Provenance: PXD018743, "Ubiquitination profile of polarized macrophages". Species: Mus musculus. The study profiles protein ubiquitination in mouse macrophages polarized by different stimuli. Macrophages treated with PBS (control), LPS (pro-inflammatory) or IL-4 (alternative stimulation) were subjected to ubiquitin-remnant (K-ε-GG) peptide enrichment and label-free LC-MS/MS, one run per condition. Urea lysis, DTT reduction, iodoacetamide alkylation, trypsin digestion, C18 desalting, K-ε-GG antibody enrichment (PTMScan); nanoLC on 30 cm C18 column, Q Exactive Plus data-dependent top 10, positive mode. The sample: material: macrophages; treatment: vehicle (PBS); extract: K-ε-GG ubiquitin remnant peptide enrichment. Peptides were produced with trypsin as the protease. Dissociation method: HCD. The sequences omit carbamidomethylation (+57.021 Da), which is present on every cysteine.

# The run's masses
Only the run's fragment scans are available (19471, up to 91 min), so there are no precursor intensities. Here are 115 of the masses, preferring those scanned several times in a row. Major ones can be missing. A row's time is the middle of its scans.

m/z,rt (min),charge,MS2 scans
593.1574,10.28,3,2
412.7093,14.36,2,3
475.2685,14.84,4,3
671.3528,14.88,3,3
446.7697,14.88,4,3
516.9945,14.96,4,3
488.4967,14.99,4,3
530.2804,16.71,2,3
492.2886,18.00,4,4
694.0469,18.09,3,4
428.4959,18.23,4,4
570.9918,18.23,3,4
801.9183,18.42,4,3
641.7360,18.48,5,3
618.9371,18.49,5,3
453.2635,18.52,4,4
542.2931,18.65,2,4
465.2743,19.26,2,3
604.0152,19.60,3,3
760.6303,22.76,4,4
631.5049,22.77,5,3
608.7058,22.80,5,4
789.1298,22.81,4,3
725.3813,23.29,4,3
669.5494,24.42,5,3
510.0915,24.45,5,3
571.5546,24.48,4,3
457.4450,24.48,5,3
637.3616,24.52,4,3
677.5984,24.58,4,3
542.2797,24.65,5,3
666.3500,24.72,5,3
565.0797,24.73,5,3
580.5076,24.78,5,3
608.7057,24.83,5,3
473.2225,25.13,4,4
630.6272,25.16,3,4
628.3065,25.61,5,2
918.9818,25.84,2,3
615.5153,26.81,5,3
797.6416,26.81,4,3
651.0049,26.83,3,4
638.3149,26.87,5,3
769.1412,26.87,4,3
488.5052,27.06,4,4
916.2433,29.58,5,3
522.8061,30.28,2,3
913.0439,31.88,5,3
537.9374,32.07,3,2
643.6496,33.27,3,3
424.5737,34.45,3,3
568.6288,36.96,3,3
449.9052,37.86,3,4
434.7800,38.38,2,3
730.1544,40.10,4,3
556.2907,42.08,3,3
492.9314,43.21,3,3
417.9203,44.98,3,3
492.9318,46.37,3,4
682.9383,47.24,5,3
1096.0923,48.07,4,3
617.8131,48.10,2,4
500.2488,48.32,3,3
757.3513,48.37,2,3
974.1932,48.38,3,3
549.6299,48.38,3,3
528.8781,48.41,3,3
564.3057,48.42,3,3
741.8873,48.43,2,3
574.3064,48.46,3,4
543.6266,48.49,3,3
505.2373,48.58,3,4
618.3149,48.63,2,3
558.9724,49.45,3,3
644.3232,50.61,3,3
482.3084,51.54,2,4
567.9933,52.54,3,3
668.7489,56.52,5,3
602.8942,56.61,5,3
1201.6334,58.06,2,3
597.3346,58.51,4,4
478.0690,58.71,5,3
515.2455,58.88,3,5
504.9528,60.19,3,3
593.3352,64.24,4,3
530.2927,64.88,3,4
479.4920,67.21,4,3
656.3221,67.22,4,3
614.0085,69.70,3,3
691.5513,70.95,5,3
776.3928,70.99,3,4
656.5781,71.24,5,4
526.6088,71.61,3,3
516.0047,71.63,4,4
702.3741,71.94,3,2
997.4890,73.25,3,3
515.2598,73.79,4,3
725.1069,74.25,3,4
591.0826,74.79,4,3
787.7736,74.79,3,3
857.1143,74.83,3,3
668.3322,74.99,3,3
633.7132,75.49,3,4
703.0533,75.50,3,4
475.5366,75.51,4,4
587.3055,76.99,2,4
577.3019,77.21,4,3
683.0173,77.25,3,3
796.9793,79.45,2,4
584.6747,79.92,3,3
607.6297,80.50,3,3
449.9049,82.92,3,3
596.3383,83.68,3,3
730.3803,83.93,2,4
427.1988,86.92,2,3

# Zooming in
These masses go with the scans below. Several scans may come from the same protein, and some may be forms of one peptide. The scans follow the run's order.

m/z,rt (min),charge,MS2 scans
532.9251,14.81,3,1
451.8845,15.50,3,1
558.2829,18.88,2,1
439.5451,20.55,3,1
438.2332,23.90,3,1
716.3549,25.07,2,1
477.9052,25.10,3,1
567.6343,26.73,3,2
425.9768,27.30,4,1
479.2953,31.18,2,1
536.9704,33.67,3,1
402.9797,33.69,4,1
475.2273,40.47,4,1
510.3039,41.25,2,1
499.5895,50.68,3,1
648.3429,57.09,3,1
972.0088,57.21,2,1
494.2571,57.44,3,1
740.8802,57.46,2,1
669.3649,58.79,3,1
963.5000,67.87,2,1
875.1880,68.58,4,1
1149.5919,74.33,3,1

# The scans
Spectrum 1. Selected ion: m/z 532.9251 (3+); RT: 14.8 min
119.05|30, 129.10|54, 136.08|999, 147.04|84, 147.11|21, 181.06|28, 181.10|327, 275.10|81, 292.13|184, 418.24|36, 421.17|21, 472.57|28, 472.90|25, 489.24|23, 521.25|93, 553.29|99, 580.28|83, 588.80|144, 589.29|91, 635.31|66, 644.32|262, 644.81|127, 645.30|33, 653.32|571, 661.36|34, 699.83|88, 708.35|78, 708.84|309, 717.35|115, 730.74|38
Marked peaks:
147.11  y1 +K
418.24  y3 +RD
661.36  y5 +KD
553.29  y8²⁺ +SK(gg)D
588.80  y9²⁺ +A
653.32  y10²⁺ +E
717.35  y11²⁺ +Q
292.13  b2 +YQ
421.17  b3 +E
129.10  y1-H2O
644.32  y10-H2O²⁺
644.81  y10-NH3²⁺
708.35  y11-H2O²⁺
708.84  y11-NH3²⁺
275.10  b2-NH3
136.08  Y immonium
Match: YQEASK(gg)DKDRDK [high]
Protein: Tyrosine-protein kinase Fes/Fps (Fes, P16879)

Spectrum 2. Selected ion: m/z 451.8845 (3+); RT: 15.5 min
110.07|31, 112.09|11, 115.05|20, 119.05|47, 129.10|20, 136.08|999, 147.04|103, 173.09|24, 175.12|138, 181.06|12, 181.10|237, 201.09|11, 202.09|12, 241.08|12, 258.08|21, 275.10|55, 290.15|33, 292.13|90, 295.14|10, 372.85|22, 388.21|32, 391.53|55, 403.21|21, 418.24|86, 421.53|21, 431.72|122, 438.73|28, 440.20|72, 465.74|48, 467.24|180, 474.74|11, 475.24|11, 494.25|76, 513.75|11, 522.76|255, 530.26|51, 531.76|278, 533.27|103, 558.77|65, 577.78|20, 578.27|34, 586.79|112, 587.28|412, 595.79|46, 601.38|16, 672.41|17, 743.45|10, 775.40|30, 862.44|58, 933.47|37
Relative to scan 1, this peptide measures about 243.12 Da lighter. The peaks in common include scan 1's b2. Shifted by that mass, divided by the ion's charge: that scan's y3 to 175.12 (y1 here), y5 to 418.24 (y3 here), y8²⁺ to 431.72 (y6²⁺ here), y9²⁺ to 467.24 (y7²⁺ here), y10²⁺ to 531.76 (y8²⁺ here).
Marked peaks:
175.12  y1 +R
290.15  y2 +D
418.24  y3 +K
533.27  y4 +D
775.40  y5 +K(gg)
388.21  y5²⁺
862.44  y6 +S
431.72  y6²⁺
933.47  y7 +A
467.24  y7²⁺
531.76  y8²⁺ +E
595.79  y9²⁺ +Q
292.13  b2 +YQ
522.76  y8-H2O²⁺
586.79  y9-H2O²⁺
587.28  y9-NH3²⁺
275.10  b2-NH3
173.09  internal EA-CO
201.09  internal EA
530.26  internal EASK(gg)
112.09  R-NH3 immonium
136.08  Y immonium
Match: YQEASK(gg)DKDR [very high]
Protein: Tyrosine-protein kinase Fes/Fps (Fes, P16879)

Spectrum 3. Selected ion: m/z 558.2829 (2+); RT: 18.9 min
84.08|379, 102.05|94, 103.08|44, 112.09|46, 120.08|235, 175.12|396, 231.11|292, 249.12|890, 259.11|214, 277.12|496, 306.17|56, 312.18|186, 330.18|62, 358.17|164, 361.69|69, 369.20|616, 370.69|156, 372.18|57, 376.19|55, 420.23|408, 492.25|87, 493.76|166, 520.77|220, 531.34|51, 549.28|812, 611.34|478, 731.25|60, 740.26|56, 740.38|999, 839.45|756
Marked peaks:
175.12  y1 +R
312.18  y2 +H
369.20  y3 +G
611.34  y4 +K(gg)
306.17  y4²⁺
740.38  y5 +E
370.69  y5²⁺
839.45  y6 +V
420.23  y6²⁺
493.76  y7²⁺ +F
277.12  b2 +EF
376.19  b3 +V
361.69  y5-H2O²⁺
259.11  b2-H2O
358.17  b3-H2O
102.05  a1
249.12  a2
549.28  precursor-H2O²⁺
372.18  internal EK(gg)
112.09  R-NH3 immonium
120.08  F immonium
Match: EFVEK(gg)GHR [very high]
Protein: Tyrosine-protein kinase Fes/Fps (Fes, P16879)

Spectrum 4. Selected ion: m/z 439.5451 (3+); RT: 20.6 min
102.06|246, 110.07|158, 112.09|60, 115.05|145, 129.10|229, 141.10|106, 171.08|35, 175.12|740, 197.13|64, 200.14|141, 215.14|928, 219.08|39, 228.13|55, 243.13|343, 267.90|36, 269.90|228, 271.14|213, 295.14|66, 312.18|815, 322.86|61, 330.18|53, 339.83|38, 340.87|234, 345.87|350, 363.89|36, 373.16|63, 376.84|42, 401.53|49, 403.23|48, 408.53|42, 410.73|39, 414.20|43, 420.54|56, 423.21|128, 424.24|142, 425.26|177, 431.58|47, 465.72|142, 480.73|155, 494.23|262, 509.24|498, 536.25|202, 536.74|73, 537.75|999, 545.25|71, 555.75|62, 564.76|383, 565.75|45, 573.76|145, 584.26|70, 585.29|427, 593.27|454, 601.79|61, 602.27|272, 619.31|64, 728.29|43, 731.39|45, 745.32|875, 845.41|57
Marked peaks:
175.12  y1 +R
312.18  y2 +H
425.26  y3 +I
585.29  y4 +C
745.32  y5 +C
373.16  y5²⁺
494.23  y6²⁺ +K(gg)
537.75  y7²⁺ +S
602.27  y8²⁺ +E
243.13  b2 +LE
593.27  y8-H2O²⁺
215.14  a2
330.18  internal SK(gg)
102.06  E immonium
110.07  H immonium
112.09  R-NH3 immonium
Match: LESK(gg)CCIHR [very high]
Protein: Tyrosine-protein kinase Fes/Fps (Fes, P16879)

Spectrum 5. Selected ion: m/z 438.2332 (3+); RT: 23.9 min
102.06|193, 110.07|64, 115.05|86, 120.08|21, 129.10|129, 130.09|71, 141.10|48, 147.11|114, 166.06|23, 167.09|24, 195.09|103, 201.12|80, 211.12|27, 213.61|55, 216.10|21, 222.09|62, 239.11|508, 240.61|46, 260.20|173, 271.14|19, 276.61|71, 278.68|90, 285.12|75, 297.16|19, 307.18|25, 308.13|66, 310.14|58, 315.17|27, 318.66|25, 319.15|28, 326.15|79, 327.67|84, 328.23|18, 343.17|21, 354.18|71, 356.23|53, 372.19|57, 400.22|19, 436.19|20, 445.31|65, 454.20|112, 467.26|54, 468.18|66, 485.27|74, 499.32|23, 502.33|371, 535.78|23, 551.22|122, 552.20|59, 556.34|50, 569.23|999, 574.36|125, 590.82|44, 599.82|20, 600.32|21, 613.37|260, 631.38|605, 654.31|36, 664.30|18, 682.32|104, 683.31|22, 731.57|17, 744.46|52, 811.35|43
Marked peaks:
147.11  y1 +K
260.20  y2 +L
502.33  y3 +K(gg)
631.38  y4 +E
744.46  y5 +I
239.11  b2 +TH
326.15  b3 +S
454.20  b4 +Q
569.23  b5 +D
285.12  b5²⁺
682.32  b6 +I
129.10  y1-H2O
130.09  y1-NH3
613.37  y4-H2O
307.18  y4-H2O²⁺
485.27  y7-H2O²⁺
308.13  b3-H2O
436.19  b4-H2O
551.22  b5-H2O
552.20  b5-NH3
276.61  b5-NH3²⁺
664.30  b6-H2O
211.12  a2
216.10  internal SQ
354.18  internal EK(gg)-H2O
356.23  internal K(gg)L
372.19  internal EK(gg)
468.18  internal HSQD
102.06  E immonium
110.07  H immonium
Match: THSQDIEK(gg)LK [very high]
Protein: Tyrosine-protein kinase Fes/Fps (Fes, P16879)

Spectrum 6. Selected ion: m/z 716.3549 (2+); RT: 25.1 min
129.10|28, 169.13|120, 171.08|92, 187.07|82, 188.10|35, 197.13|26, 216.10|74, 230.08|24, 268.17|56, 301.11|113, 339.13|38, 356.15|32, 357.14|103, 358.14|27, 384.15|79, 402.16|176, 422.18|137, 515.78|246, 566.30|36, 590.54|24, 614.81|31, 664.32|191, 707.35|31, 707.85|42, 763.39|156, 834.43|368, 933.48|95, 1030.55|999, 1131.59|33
Marked peaks:
422.18  y3 +SCR
664.32  y4 +K(gg)
763.39  y5 +V
834.43  y6 +A
1030.55  y8 +PV
515.78  y8²⁺
1131.59  y9 +T
566.30  y9²⁺
187.07  b2 +AD
301.11  b3 +N
402.16  b4 +T
614.81  y10-NH3²⁺
384.15  b4-H2O
707.35  precursor-H2O²⁺
707.85  precursor-NH3²⁺
169.13  internal PV-CO
188.10  internal NT-CO
197.13  internal PV
216.10  internal NT
230.08  internal DN
268.17  internal PVA
Match: ADNTPVAVK(gg)SCR [very high]
Protein: Tyrosine-protein kinase Fes/Fps (Fes, P16879)

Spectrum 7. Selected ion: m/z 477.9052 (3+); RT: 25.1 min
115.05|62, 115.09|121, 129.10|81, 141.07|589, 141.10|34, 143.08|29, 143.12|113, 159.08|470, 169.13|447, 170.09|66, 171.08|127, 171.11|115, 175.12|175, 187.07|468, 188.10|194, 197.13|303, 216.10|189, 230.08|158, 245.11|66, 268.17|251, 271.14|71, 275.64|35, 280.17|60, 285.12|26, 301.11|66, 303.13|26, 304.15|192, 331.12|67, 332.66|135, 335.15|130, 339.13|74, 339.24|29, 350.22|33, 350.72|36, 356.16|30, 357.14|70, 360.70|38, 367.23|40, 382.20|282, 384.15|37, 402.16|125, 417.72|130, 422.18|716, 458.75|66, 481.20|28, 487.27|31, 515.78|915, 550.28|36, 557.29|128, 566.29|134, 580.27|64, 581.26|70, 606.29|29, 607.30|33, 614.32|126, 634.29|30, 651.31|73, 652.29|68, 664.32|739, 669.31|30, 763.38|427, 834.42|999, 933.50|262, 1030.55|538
Same neutral mass as scan 6, at another charge and at about the same time. Shared peaks include scan 6's b4, y3, y4, y5, y6, y8, y8²⁺ and y9²⁺.
Marked peaks:
175.12  y1 +R
335.15  y2 +C
422.18  y3 +S
664.32  y4 +K(gg)
332.66  y4²⁺
763.38  y5 +V
382.20  y5²⁺
834.42  y6 +A
417.72  y6²⁺
933.50  y7 +V
1030.55  y8 +P
515.78  y8²⁺
566.29  y9²⁺ +T
187.07  b2 +AD
301.11  b3 +N
402.16  b4 +T
557.29  y9-H2O²⁺
614.32  y10-H2O²⁺
384.15  b4-H2O
481.20  b5-H2O
580.27  b6-H2O
581.26  b6-NH3
651.31  b7-H2O
652.29  b7-NH3
159.08  a2
143.12  internal VA-CO
169.13  internal PV-CO
171.11  internal VA
188.10  internal NT-CO
197.13  internal PV
216.10  internal NT
230.08  internal DN
268.17  internal PVA
331.12  internal DNT
367.23  internal PVAV
Match: ADNTPVAVK(gg)SCR [very high]
Protein: Tyrosine-protein kinase Fes/Fps (Fes, P16879)

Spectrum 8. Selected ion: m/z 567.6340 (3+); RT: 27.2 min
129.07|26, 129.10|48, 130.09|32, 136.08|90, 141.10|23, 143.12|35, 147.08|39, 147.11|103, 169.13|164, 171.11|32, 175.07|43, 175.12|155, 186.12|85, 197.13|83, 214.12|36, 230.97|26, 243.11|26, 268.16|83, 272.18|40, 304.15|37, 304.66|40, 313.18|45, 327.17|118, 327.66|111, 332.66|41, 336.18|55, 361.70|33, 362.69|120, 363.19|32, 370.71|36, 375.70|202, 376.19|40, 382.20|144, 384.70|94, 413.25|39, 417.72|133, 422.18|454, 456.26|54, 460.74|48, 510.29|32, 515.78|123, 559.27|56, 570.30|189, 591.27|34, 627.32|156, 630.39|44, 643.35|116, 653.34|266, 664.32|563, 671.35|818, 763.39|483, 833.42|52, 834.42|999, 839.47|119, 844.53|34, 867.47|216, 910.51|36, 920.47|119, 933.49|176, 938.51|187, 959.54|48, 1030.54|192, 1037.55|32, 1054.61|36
Compared with scan 6, this peptide measures about 269.18 Da heavier. Shared peaks include scan 6's y3, y4, y5, y6, y8 and y8²⁺. Moved by the same mass: scan 6's b2 to 456.26 (b4 here), b3 to 570.30 (b5 here), b4 to 671.35 (b6 here).
Marked peaks:
175.12  y1 +R
422.18  y3 +SC
664.32  y4 +K(gg)
332.66  y4²⁺
763.39  y5 +V
382.20  y5²⁺
834.42  y6 +A
417.72  y6²⁺
933.49  y7 +V
1030.54  y8 +P
515.78  y8²⁺
456.26  b4
570.30  b5 +N
671.35  b6 +T
336.18  b6²⁺
384.70  b7²⁺ +P
867.47  b8 +V
938.51  b9 +A
653.34  b6-H2O
327.17  b6-H2O²⁺
327.66  b6-NH3²⁺
375.70  b7-H2O²⁺
376.19  b7-NH3²⁺
510.29  b10-H2O²⁺
643.35  a6
839.47  a8
910.51  a9
143.12  internal VA-CO
169.13  internal PV-CO
171.11  internal VA
197.13  internal PV
268.16  internal PVA
413.25  internal AVK(gg)
Match: LRADNTPVAVK(gg)SCR [very high]
Protein: Tyrosine-protein kinase Fes/Fps (Fes, P16879)

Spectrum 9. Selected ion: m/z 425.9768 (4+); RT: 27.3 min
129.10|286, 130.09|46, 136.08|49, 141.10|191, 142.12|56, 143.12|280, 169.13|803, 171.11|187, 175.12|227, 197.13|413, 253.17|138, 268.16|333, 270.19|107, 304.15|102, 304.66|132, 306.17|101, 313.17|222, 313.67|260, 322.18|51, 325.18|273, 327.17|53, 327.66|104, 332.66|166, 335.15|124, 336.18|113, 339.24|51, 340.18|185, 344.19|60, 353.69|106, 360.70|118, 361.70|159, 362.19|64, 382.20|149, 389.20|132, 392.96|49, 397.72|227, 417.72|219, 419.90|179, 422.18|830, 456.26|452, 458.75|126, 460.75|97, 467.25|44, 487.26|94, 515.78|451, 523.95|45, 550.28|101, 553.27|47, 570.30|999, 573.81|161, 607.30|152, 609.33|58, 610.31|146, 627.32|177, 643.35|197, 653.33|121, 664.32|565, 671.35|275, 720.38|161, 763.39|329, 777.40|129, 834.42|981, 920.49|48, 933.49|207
The same neutral mass as scan 8, at another charge and at about the same time. The peaks in common include scan 8's y4, y4²⁺, y5, y5²⁺, y6, y6²⁺, y7 and y8²⁺.
Marked peaks:
175.12  y1 +R
335.15  y2 +C
422.18  y3 +S
664.32  y4 +K(gg)
332.66  y4²⁺
763.39  y5 +V
382.20  y5²⁺
834.42  y6 +A
417.72  y6²⁺
933.49  y7 +V
467.25  y7²⁺
515.78  y8²⁺ +P
344.19  y8³⁺
270.19  b2 +LR
456.26  b4 +AD
570.30  b5 +N
671.35  b6 +T
336.18  b6²⁺
253.17  b2-NH3
553.27  b5-NH3
653.33  b6-H2O
327.17  b6-H2O²⁺
327.66  b6-NH3²⁺
920.49  b9-H2O
460.75  b9-H2O²⁺
643.35  a6
143.12  internal VA-CO
169.13  internal PV-CO
171.11  internal VA
197.13  internal PV
268.16  internal PVA
Match: LRADNTPVAVK(gg)SCR [very high]
Protein: Tyrosine-protein kinase Fes/Fps (Fes, P16879)

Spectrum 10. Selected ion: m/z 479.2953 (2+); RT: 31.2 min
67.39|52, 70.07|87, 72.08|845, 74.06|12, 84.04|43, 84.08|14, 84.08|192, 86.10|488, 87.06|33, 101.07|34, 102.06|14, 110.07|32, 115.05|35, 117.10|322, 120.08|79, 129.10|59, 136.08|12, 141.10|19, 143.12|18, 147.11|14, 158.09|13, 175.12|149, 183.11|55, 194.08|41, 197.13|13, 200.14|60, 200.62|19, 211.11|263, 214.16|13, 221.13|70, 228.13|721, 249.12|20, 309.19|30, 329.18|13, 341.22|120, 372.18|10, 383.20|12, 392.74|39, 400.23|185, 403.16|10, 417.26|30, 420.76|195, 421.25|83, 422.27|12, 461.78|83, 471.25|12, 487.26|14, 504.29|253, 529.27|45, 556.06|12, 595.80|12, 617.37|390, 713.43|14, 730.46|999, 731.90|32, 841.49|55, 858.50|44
Marked peaks:
175.12  y1 +R
417.26  y2 +K(gg)
504.29  y3 +S
617.37  y4 +L
309.19  y4²⁺
730.46  y5 +L
228.13  b2 +VQ
341.22  b3 +L
158.09  y1-NH3
400.23  y2-NH3
487.26  y3-NH3
713.43  y5-NH3
841.49  y6-NH3
420.76  y6-H2O²⁺
421.25  y6-NH3²⁺
211.11  b2-NH3
200.14  a2
72.08  V immonium
84.04  Q-NH3 immonium
86.10  L/I immonium
101.07  Q immonium
Match: VQLLSK(gg)R [high]
Protein: Tyrosine-protein kinase Fes/Fps (Fes, P16879)

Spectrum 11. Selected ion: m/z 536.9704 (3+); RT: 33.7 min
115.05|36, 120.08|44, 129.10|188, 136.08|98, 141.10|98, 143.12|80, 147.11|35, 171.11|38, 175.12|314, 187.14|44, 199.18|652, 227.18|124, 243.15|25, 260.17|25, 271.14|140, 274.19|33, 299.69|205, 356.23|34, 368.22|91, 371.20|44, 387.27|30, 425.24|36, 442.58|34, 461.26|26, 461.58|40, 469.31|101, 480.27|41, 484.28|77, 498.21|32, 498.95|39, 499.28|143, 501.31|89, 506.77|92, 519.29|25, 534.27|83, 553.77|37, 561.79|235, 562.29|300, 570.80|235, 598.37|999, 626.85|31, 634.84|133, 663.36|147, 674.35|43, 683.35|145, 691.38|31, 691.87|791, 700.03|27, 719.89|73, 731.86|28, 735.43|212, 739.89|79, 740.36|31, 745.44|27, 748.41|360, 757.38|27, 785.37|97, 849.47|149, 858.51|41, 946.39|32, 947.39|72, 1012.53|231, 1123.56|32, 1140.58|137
Marked peaks:
175.12  y1 +R
274.19  y2 +V
387.27  y3 +I
501.31  y4 +N
598.37  y5 +P
299.69  y5²⁺
735.43  y6 +H
368.22  y6²⁺
849.47  y7 +N
425.24  y7²⁺
1012.53  y8 +Y
506.77  y8²⁺
1140.58  y9 +Q
570.80  y9²⁺
691.87  y10²⁺ +K(gg)
461.58  y10³⁺
748.41  y11²⁺ +L
499.28  y11³⁺
227.18  b2 +IL
469.31  b3 +K(gg)
484.28  y4-NH3
1123.56  y9-NH3
562.29  y9-NH3²⁺
683.35  y10-NH3²⁺
739.89  y11-NH3²⁺
199.18  a2
356.23  internal LK(gg)
371.20  internal K(gg)Q
534.27  internal K(gg)QY
136.08  Y immonium
Match: ILK(gg)QYNHPNIVR [very high]
Protein: Tyrosine-protein kinase Fes/Fps (Fes, P16879)

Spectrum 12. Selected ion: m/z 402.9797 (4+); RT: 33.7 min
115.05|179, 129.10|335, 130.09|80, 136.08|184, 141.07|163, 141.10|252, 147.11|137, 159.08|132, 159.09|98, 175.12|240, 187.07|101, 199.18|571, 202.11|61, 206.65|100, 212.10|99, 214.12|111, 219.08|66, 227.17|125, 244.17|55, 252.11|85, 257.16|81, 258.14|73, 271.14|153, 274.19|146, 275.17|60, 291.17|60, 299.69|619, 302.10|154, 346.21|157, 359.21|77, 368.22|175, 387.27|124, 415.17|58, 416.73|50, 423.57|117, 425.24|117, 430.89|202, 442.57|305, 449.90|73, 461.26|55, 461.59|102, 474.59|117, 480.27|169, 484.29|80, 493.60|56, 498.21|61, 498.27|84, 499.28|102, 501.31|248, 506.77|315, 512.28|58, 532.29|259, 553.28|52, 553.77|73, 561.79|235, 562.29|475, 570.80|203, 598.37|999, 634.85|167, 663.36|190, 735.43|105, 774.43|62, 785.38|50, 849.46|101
The same neutral mass as scan 11, at another charge and at about the same time. Shared peaks include scan 11's y5²⁺, y6, y6²⁺, y7, y7²⁺, y8²⁺, y9²⁺ and y11³⁺.
Marked peaks:
175.12  y1 +R
274.19  y2 +V
387.27  y3 +I
501.31  y4 +N
598.37  y5 +P
299.69  y5²⁺
735.43  y6 +H
368.22  y6²⁺
849.46  y7 +N
425.24  y7²⁺
506.77  y8²⁺ +Y
570.80  y9²⁺ +Q
499.28  y11³⁺ +LK(gg)
227.17  b2 +IL
257.16  y2-NH3
484.29  y4-NH3
291.17  y5-NH3²⁺
416.73  y7-NH3²⁺
562.29  y9-NH3²⁺
199.18  a2
212.10  internal PN
252.11  internal NH
415.17  internal YNH
136.08  Y immonium
Match: ILK(gg)QYNHPNIVR [very high]
Protein: Tyrosine-protein kinase Fes/Fps (Fes, P16879)

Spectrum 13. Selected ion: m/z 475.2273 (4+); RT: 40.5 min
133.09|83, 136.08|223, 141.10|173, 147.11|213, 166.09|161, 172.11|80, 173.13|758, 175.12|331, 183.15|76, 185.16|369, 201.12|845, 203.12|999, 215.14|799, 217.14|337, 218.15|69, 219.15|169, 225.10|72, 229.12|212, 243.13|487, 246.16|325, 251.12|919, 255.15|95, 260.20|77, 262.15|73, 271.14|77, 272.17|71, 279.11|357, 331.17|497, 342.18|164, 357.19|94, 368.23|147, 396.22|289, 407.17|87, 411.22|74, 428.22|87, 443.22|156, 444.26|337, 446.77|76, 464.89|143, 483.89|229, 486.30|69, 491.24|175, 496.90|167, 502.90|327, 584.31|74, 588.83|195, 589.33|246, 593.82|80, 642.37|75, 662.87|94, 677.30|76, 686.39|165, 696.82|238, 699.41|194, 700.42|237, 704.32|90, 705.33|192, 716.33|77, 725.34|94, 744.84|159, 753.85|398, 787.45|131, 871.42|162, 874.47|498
Marked peaks:
255.15  y2 +HV
342.18  y3 +S
443.22  y4 +T
871.42  y7 +GEK(gg)
705.33  y12²⁺
753.85  y13²⁺ +P
502.90  y13³⁺
279.11  b2 +FM
491.24  y8-H2O²⁺
696.82  y12-NH3²⁺
744.84  y13-H2O²⁺
251.12  a2
407.17  internal PGDH
Match: FMLPGDHTQGEK(gg)TSHV [high]
Protein: Metalloreductase STEAP3 (Steap3, Q8CI59)

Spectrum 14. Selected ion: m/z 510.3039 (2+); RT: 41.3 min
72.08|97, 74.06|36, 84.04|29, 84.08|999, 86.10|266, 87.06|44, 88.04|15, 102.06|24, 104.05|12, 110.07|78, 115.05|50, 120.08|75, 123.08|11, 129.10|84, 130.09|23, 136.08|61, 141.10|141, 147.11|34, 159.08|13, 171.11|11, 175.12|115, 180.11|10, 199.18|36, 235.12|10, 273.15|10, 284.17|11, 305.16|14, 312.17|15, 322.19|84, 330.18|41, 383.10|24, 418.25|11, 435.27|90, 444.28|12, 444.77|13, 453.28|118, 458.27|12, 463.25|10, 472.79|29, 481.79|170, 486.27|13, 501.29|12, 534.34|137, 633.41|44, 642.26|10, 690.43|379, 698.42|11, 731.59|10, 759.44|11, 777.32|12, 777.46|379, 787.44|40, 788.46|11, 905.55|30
Marked peaks:
175.12  y1 +R
322.19  y2 +F
435.27  y3 +L
534.34  y4 +V
633.41  y5 +V
690.43  y6 +G
777.46  y7 +S
330.18  b2 +K(gg)S
486.27  b4 +GV
698.42  b6 +VL
305.16  y2-NH3
418.25  y3-NH3
759.44  y7-H2O
312.17  b2-H2O
458.27  a4
501.29  precursor-H2O²⁺
72.08  V immonium
86.10  L/I immonium
120.08  F immonium
Match: K(gg)SGVVLFR [very high]
Protein: Tyrosine-protein kinase Fes/Fps (Fes, P16879)

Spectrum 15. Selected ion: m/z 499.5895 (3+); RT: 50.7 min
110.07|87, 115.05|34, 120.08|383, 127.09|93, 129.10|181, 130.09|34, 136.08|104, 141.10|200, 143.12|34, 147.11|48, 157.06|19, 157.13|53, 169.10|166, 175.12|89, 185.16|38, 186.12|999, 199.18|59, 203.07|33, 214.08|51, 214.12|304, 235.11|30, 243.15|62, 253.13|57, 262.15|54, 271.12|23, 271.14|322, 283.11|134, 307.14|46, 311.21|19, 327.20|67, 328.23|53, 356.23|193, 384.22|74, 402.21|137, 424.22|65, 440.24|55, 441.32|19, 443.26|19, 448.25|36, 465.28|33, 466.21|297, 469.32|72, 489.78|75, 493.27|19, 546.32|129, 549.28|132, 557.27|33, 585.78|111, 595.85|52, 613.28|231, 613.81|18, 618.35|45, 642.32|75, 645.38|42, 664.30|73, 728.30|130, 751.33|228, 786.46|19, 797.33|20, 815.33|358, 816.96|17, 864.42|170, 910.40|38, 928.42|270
Marked peaks:
175.12  y1 +R
262.15  y2 +S
466.21  y4 +GM(ox)
613.28  y5 +F
307.14  y5²⁺
728.30  y6 +D
815.33  y7 +S
928.42  y8 +I
585.78  y9²⁺ +K(gg)
642.32  y10²⁺ +L
214.12  b2 +NV
327.20  b3 +L
402.21  y4-CH4SO
549.28  y5-CH4SO
664.30  y6-CH4SO
751.33  y7-CH4SO
797.33  y7-H2O
864.42  y8-CH4SO
186.12  a2
203.07  internal SD
328.23  internal LK(gg)-CO
356.23  internal LK(gg)
443.26  internal K(gg)IS
469.32  internal LK(gg)I
120.08  F immonium
Match: NVLK(gg)ISDFGM(ox)SR [very high]
Protein: Tyrosine-protein kinase Fes/Fps (Fes, P16879)

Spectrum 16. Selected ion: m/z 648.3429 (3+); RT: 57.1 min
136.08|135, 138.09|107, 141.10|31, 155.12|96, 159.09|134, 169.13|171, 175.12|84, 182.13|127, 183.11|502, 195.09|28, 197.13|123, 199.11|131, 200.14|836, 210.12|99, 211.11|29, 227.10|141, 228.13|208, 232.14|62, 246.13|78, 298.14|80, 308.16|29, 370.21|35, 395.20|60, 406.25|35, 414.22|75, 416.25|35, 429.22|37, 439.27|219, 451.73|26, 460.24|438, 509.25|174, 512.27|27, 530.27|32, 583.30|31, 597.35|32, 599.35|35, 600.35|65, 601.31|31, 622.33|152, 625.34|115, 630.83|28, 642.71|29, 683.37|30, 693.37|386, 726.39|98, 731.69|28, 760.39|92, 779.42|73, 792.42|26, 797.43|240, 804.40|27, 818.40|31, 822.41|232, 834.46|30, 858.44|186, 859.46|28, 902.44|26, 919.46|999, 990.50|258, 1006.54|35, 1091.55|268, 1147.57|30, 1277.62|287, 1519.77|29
Marked peaks:
175.12  y1 +R
232.14  y2 +G
395.20  y3 +Y
509.25  y4 +N
622.33  y5 +L
693.37  y6 +A
822.41  y7 +E
919.46  y8 +P
460.24  y8²⁺
990.50  y9 +A
1091.55  y10 +T
1277.62  y11 +W
1519.77  y12 +K(gg)
760.39  y12²⁺
858.44  y14²⁺ +PV
228.13  b2 +QV
804.40  y7-H2O
902.44  y8-NH3
451.73  y8-NH3²⁺
210.12  b2-H2O
211.11  b2-NH3
308.16  b3-NH3
406.25  b4-H2O
834.46  b6-H2O
1006.54  b8-H2O
200.14  a2
169.13  internal VP-CO
197.13  internal VP
199.11  internal PE-CO
227.10  internal PE
298.14  internal APE
429.22  internal K(gg)W
439.27  internal PVK(gg)
530.27  internal K(gg)WT
601.31  internal K(gg)WTA
625.34  internal PVK(gg)W
726.39  internal PVK(gg)WT
797.43  internal PVK(gg)WTA
136.08  Y immonium
159.09  W immonium
Match: QVPVK(gg)WTAPEALNYGR [very high]
Protein: Tyrosine-protein kinase Fes/Fps (Fes, P16879)

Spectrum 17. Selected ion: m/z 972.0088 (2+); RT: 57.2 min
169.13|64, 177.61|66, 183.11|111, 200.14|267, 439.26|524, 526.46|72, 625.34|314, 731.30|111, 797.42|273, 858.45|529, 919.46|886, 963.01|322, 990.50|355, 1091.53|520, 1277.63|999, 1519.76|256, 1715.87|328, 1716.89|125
The same neutral mass as scan 16, in a different charge state and at about the same time. Shared peaks include scan 16's y8, y9, y10, y11, y12 and y14²⁺.
Marked peaks:
919.46  y8
990.50  y9 +A
1091.53  y10 +T
1277.63  y11 +W
1519.76  y12 +K(gg)
1715.87  y14 +PV
858.45  y14²⁺
200.14  a2
963.01  precursor-H2O²⁺
439.26  internal PVK(gg)
625.34  internal PVK(gg)W
797.42  internal PVK(gg)WTA
Match: QVPVK(gg)WTAPEALNYGR [high]
Protein: Tyrosine-protein kinase Fes/Fps (Fes, P16879)

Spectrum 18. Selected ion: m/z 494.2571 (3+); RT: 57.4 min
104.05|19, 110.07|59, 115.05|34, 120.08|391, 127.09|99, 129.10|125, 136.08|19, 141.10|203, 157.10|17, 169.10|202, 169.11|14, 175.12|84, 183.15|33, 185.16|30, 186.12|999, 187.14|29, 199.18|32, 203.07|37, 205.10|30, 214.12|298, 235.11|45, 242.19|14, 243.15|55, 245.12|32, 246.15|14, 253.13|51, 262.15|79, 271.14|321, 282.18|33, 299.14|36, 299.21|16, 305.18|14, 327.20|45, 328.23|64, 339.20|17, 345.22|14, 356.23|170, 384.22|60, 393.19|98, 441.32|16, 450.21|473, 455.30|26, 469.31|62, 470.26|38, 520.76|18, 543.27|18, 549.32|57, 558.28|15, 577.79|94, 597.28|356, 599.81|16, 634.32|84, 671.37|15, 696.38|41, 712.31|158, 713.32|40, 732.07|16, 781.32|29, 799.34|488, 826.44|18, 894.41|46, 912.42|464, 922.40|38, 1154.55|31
Relative to scan 15, the neutral mass is about 16.00 Da lighter. The peaks in common include scan 15's b2, b3, y1 and y2. Moved by the same mass, divided by the ion's charge: scan 15's y4 to 450.21, y5 to 597.28, y5²⁺ to 299.14, y6 to 712.31, y7 to 799.34.
Marked peaks:
175.12  y1 +R
262.15  y2 +S
393.19  y3 +M
450.21  y4 +G
597.28  y5 +F
299.14  y5²⁺
712.31  y6 +D
799.34  y7 +S
912.42  y8 +I
1154.55  y9 +K(gg)
577.79  y9²⁺
634.32  y10²⁺ +L
214.12  b2 +NV
327.20  b3 +L
245.12  y2-NH3
894.41  y8-H2O
186.12  a2
299.21  a3
203.07  internal SD
205.10  internal FG
328.23  internal LK(gg)-CO
356.23  internal LK(gg)
469.31  internal LK(gg)I
558.28  internal K(gg)ISD
104.05  M immonium
120.08  F immonium
Match: NVLK(gg)ISDFGMSR [very high]
Protein: Tyrosine-protein kinase Fes/Fps (Fes, P16879)

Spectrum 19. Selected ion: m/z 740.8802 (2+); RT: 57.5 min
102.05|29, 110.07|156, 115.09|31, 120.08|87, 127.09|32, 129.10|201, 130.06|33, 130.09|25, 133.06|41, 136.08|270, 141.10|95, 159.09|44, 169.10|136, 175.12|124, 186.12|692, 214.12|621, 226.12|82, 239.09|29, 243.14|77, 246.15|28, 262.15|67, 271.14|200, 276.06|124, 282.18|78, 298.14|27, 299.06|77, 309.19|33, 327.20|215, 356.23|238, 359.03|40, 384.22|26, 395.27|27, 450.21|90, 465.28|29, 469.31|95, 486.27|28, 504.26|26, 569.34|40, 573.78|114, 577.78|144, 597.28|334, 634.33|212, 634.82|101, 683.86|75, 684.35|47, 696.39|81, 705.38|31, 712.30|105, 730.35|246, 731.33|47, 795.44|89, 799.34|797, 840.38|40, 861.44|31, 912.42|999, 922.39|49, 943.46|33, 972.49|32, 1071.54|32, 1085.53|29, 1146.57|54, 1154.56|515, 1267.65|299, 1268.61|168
Same neutral mass as scan 18, at another charge and at about the same time. The peaks in common include that scan's y4, y5, y6, y7, y8, y9, y9²⁺ and y10²⁺.
Marked peaks:
175.12  y1 +R
262.15  y2 +S
450.21  y4 +GM
597.28  y5 +F
712.30  y6 +D
799.34  y7 +S
912.42  y8 +I
1154.56  y9 +K(gg)
577.78  y9²⁺
1267.65  y10 +L
634.33  y10²⁺
683.86  y11²⁺ +V
214.12  b2 +NV
327.20  b3 +L
569.34  b4 +K(gg)
309.19  b3-H2O
1071.54  b9-NH3
186.12  a2
356.23  internal LK(gg)
469.31  internal LK(gg)I
120.08  F immonium
Match: NVLK(gg)ISDFGMSR [very high]
Protein: Tyrosine-protein kinase Fes/Fps (Fes, P16879)

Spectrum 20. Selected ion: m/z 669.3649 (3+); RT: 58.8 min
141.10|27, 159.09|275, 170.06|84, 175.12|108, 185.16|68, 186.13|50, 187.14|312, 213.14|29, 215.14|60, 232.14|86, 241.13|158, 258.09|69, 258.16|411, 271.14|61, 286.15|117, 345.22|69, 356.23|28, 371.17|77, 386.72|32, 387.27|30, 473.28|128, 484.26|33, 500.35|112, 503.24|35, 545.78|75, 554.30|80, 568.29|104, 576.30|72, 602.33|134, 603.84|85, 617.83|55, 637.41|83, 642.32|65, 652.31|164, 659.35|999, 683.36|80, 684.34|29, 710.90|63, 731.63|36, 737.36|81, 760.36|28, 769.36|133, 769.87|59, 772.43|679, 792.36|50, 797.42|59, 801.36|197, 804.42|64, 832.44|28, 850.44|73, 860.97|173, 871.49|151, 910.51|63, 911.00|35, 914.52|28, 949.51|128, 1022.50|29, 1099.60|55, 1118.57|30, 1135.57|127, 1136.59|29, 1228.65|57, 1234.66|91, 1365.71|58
Marked peaks:
175.12  y1 +R
232.14  y2 +G
345.22  y3 +I
473.28  y4 +Q
602.33  y5 +E
659.35  y6 +G
772.43  y7 +L
386.72  y7²⁺
871.49  y8 +V
1099.60  y10 +DL
1228.65  y11 +E
1365.71  y12 +H
683.36  y12²⁺
804.42  y13²⁺ +K(gg)
860.97  y14²⁺ +L
910.51  y15²⁺ +V
286.15  b2 +WV
1022.50  b7
1135.57  b8 +L
568.29  b8²⁺
1234.66  b9 +V
617.83  b9²⁺
642.32  y6-NH3
503.24  b7-NH3²⁺
1118.57  b8-NH3
258.16  a2
356.23  internal LK(gg)
159.09  W immonium
Match: WVLK(gg)HEDLVLGEQIGR [very high]
Protein: Tyrosine-protein kinase Fes/Fps (Fes, P16879)

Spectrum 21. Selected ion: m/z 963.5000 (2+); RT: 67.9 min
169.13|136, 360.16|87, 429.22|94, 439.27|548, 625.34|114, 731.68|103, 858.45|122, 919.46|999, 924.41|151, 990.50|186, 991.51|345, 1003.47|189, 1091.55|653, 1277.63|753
Relative to scan 17, the neutral mass is about 17.02 Da lighter. Shared peaks include that scan's y8, y9, y10, y11 and y14²⁺.
Marked peaks:
919.46  y8
990.50  y9 +A
1091.55  y10 +T
1277.63  y11 +W
858.45  y14²⁺ +PVK(gg)
429.22  internal K(gg)W
439.27  internal PVK(gg)
Match: (pyro)-QVPVK(gg)WTAPEALNYGR [high]
Protein: Tyrosine-protein kinase Fes/Fps (Fes, P16879)

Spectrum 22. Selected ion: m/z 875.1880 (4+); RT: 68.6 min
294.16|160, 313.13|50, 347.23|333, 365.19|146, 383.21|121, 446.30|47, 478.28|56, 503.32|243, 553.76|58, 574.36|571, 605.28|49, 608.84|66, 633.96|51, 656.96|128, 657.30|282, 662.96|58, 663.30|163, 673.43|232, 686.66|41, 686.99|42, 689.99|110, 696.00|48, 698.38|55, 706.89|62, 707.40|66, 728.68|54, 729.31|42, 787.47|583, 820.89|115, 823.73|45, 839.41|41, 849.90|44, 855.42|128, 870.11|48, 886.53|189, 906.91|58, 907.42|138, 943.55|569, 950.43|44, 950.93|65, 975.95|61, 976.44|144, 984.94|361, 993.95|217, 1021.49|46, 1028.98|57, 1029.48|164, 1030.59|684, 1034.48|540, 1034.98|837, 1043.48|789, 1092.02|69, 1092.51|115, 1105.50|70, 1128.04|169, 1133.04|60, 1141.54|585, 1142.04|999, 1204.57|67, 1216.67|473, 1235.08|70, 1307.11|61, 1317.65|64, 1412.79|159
Marked peaks: nothing assigned
Match: unassigned

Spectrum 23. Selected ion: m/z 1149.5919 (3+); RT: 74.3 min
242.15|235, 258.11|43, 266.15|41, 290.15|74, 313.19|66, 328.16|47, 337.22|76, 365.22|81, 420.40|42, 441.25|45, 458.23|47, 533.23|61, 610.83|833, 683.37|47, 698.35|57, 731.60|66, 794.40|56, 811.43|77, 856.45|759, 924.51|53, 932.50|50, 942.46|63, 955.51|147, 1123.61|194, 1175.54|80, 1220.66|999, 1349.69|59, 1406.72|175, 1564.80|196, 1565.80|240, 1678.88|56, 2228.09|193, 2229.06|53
Marked peaks:
290.15  y2 +DR
533.23  y4 +QD
856.45  y7 +PLL
955.51  y8 +V
1123.61  y10 +PA
1220.66  y11 +P
610.83  y11²⁺
1349.69  y12 +E
1406.72  y13 +G
1564.80  y15 +GT
242.15  b2 +LQ
313.19  b3 +A
441.25  b4 +Q
698.35  b6 +QE
811.43  b7 +L
924.51  b8 +L
258.11  y4-H2O²⁺
794.40  b7-NH3
266.15  internal PPA
328.16  internal QAQ
365.22  internal PPAV
1565.80  y15 iso1
Match: LQAQQELLQSK(gg)MEQLGTGEPPAVPLLQDDR [very high]
Protein: Tyrosine-protein kinase Fes/Fps (Fes, P16879)

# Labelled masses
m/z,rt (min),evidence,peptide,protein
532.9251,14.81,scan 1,YQEASK(gg)DKDRDK,Fes
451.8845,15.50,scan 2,YQEASK(gg)DKDR,Fes
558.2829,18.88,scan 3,EFVEK(gg)GHR,Fes
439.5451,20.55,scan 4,LESK(gg)CCIHR,Fes
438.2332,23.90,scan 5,THSQDIEK(gg)LK,Fes
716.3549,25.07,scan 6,ADNTPVAVK(gg)SCR,Fes
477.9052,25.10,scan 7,ADNTPVAVK(gg)SCR,Fes
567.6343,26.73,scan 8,LRADNTPVAVK(gg)SCR,Fes
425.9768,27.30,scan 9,LRADNTPVAVK(gg)SCR,Fes
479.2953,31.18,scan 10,VQLLSK(gg)R,Fes
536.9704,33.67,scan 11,ILK(gg)QYNHPNIVR,Fes
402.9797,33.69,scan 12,ILK(gg)QYNHPNIVR,Fes
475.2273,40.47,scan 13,FMLPGDHTQGEK(gg)TSHV,Steap3
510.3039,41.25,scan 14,K(gg)SGVVLFR,Fes
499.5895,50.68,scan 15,NVLK(gg)ISDFGM(ox)SR,Fes
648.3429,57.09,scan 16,QVPVK(gg)WTAPEALNYGR,Fes
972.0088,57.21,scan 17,QVPVK(gg)WTAPEALNYGR,Fes
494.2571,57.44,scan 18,NVLK(gg)ISDFGMSR,Fes
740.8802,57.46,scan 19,NVLK(gg)ISDFGMSR,Fes
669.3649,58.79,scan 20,WVLK(gg)HEDLVLGEQIGR,Fes
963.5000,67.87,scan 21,(pyro)-QVPVK(gg)WTAPEALNYGR,Fes
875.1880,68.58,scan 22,unlabelled,-
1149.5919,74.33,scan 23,LQAQQELLQSK(gg)MEQLGTGEPPAVPLLQDDR,Fes

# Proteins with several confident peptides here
- Scans 1, 2, 3, 4, 5, 6, 7, 8, 9, 10, 11, 12, 14, 15, 16, 17, 18, 19, 20, 21 and 23: 14 peptides of Tyrosine-protein kinase Fes/Fps (Fes, P16879). These scans cover residues 130-139, 156-167, 351-357, 377-406, 540-547, 554-569, 580-593, 610-621, 674-682, 695-706, 721-736 and 771-778 of its 822 residues.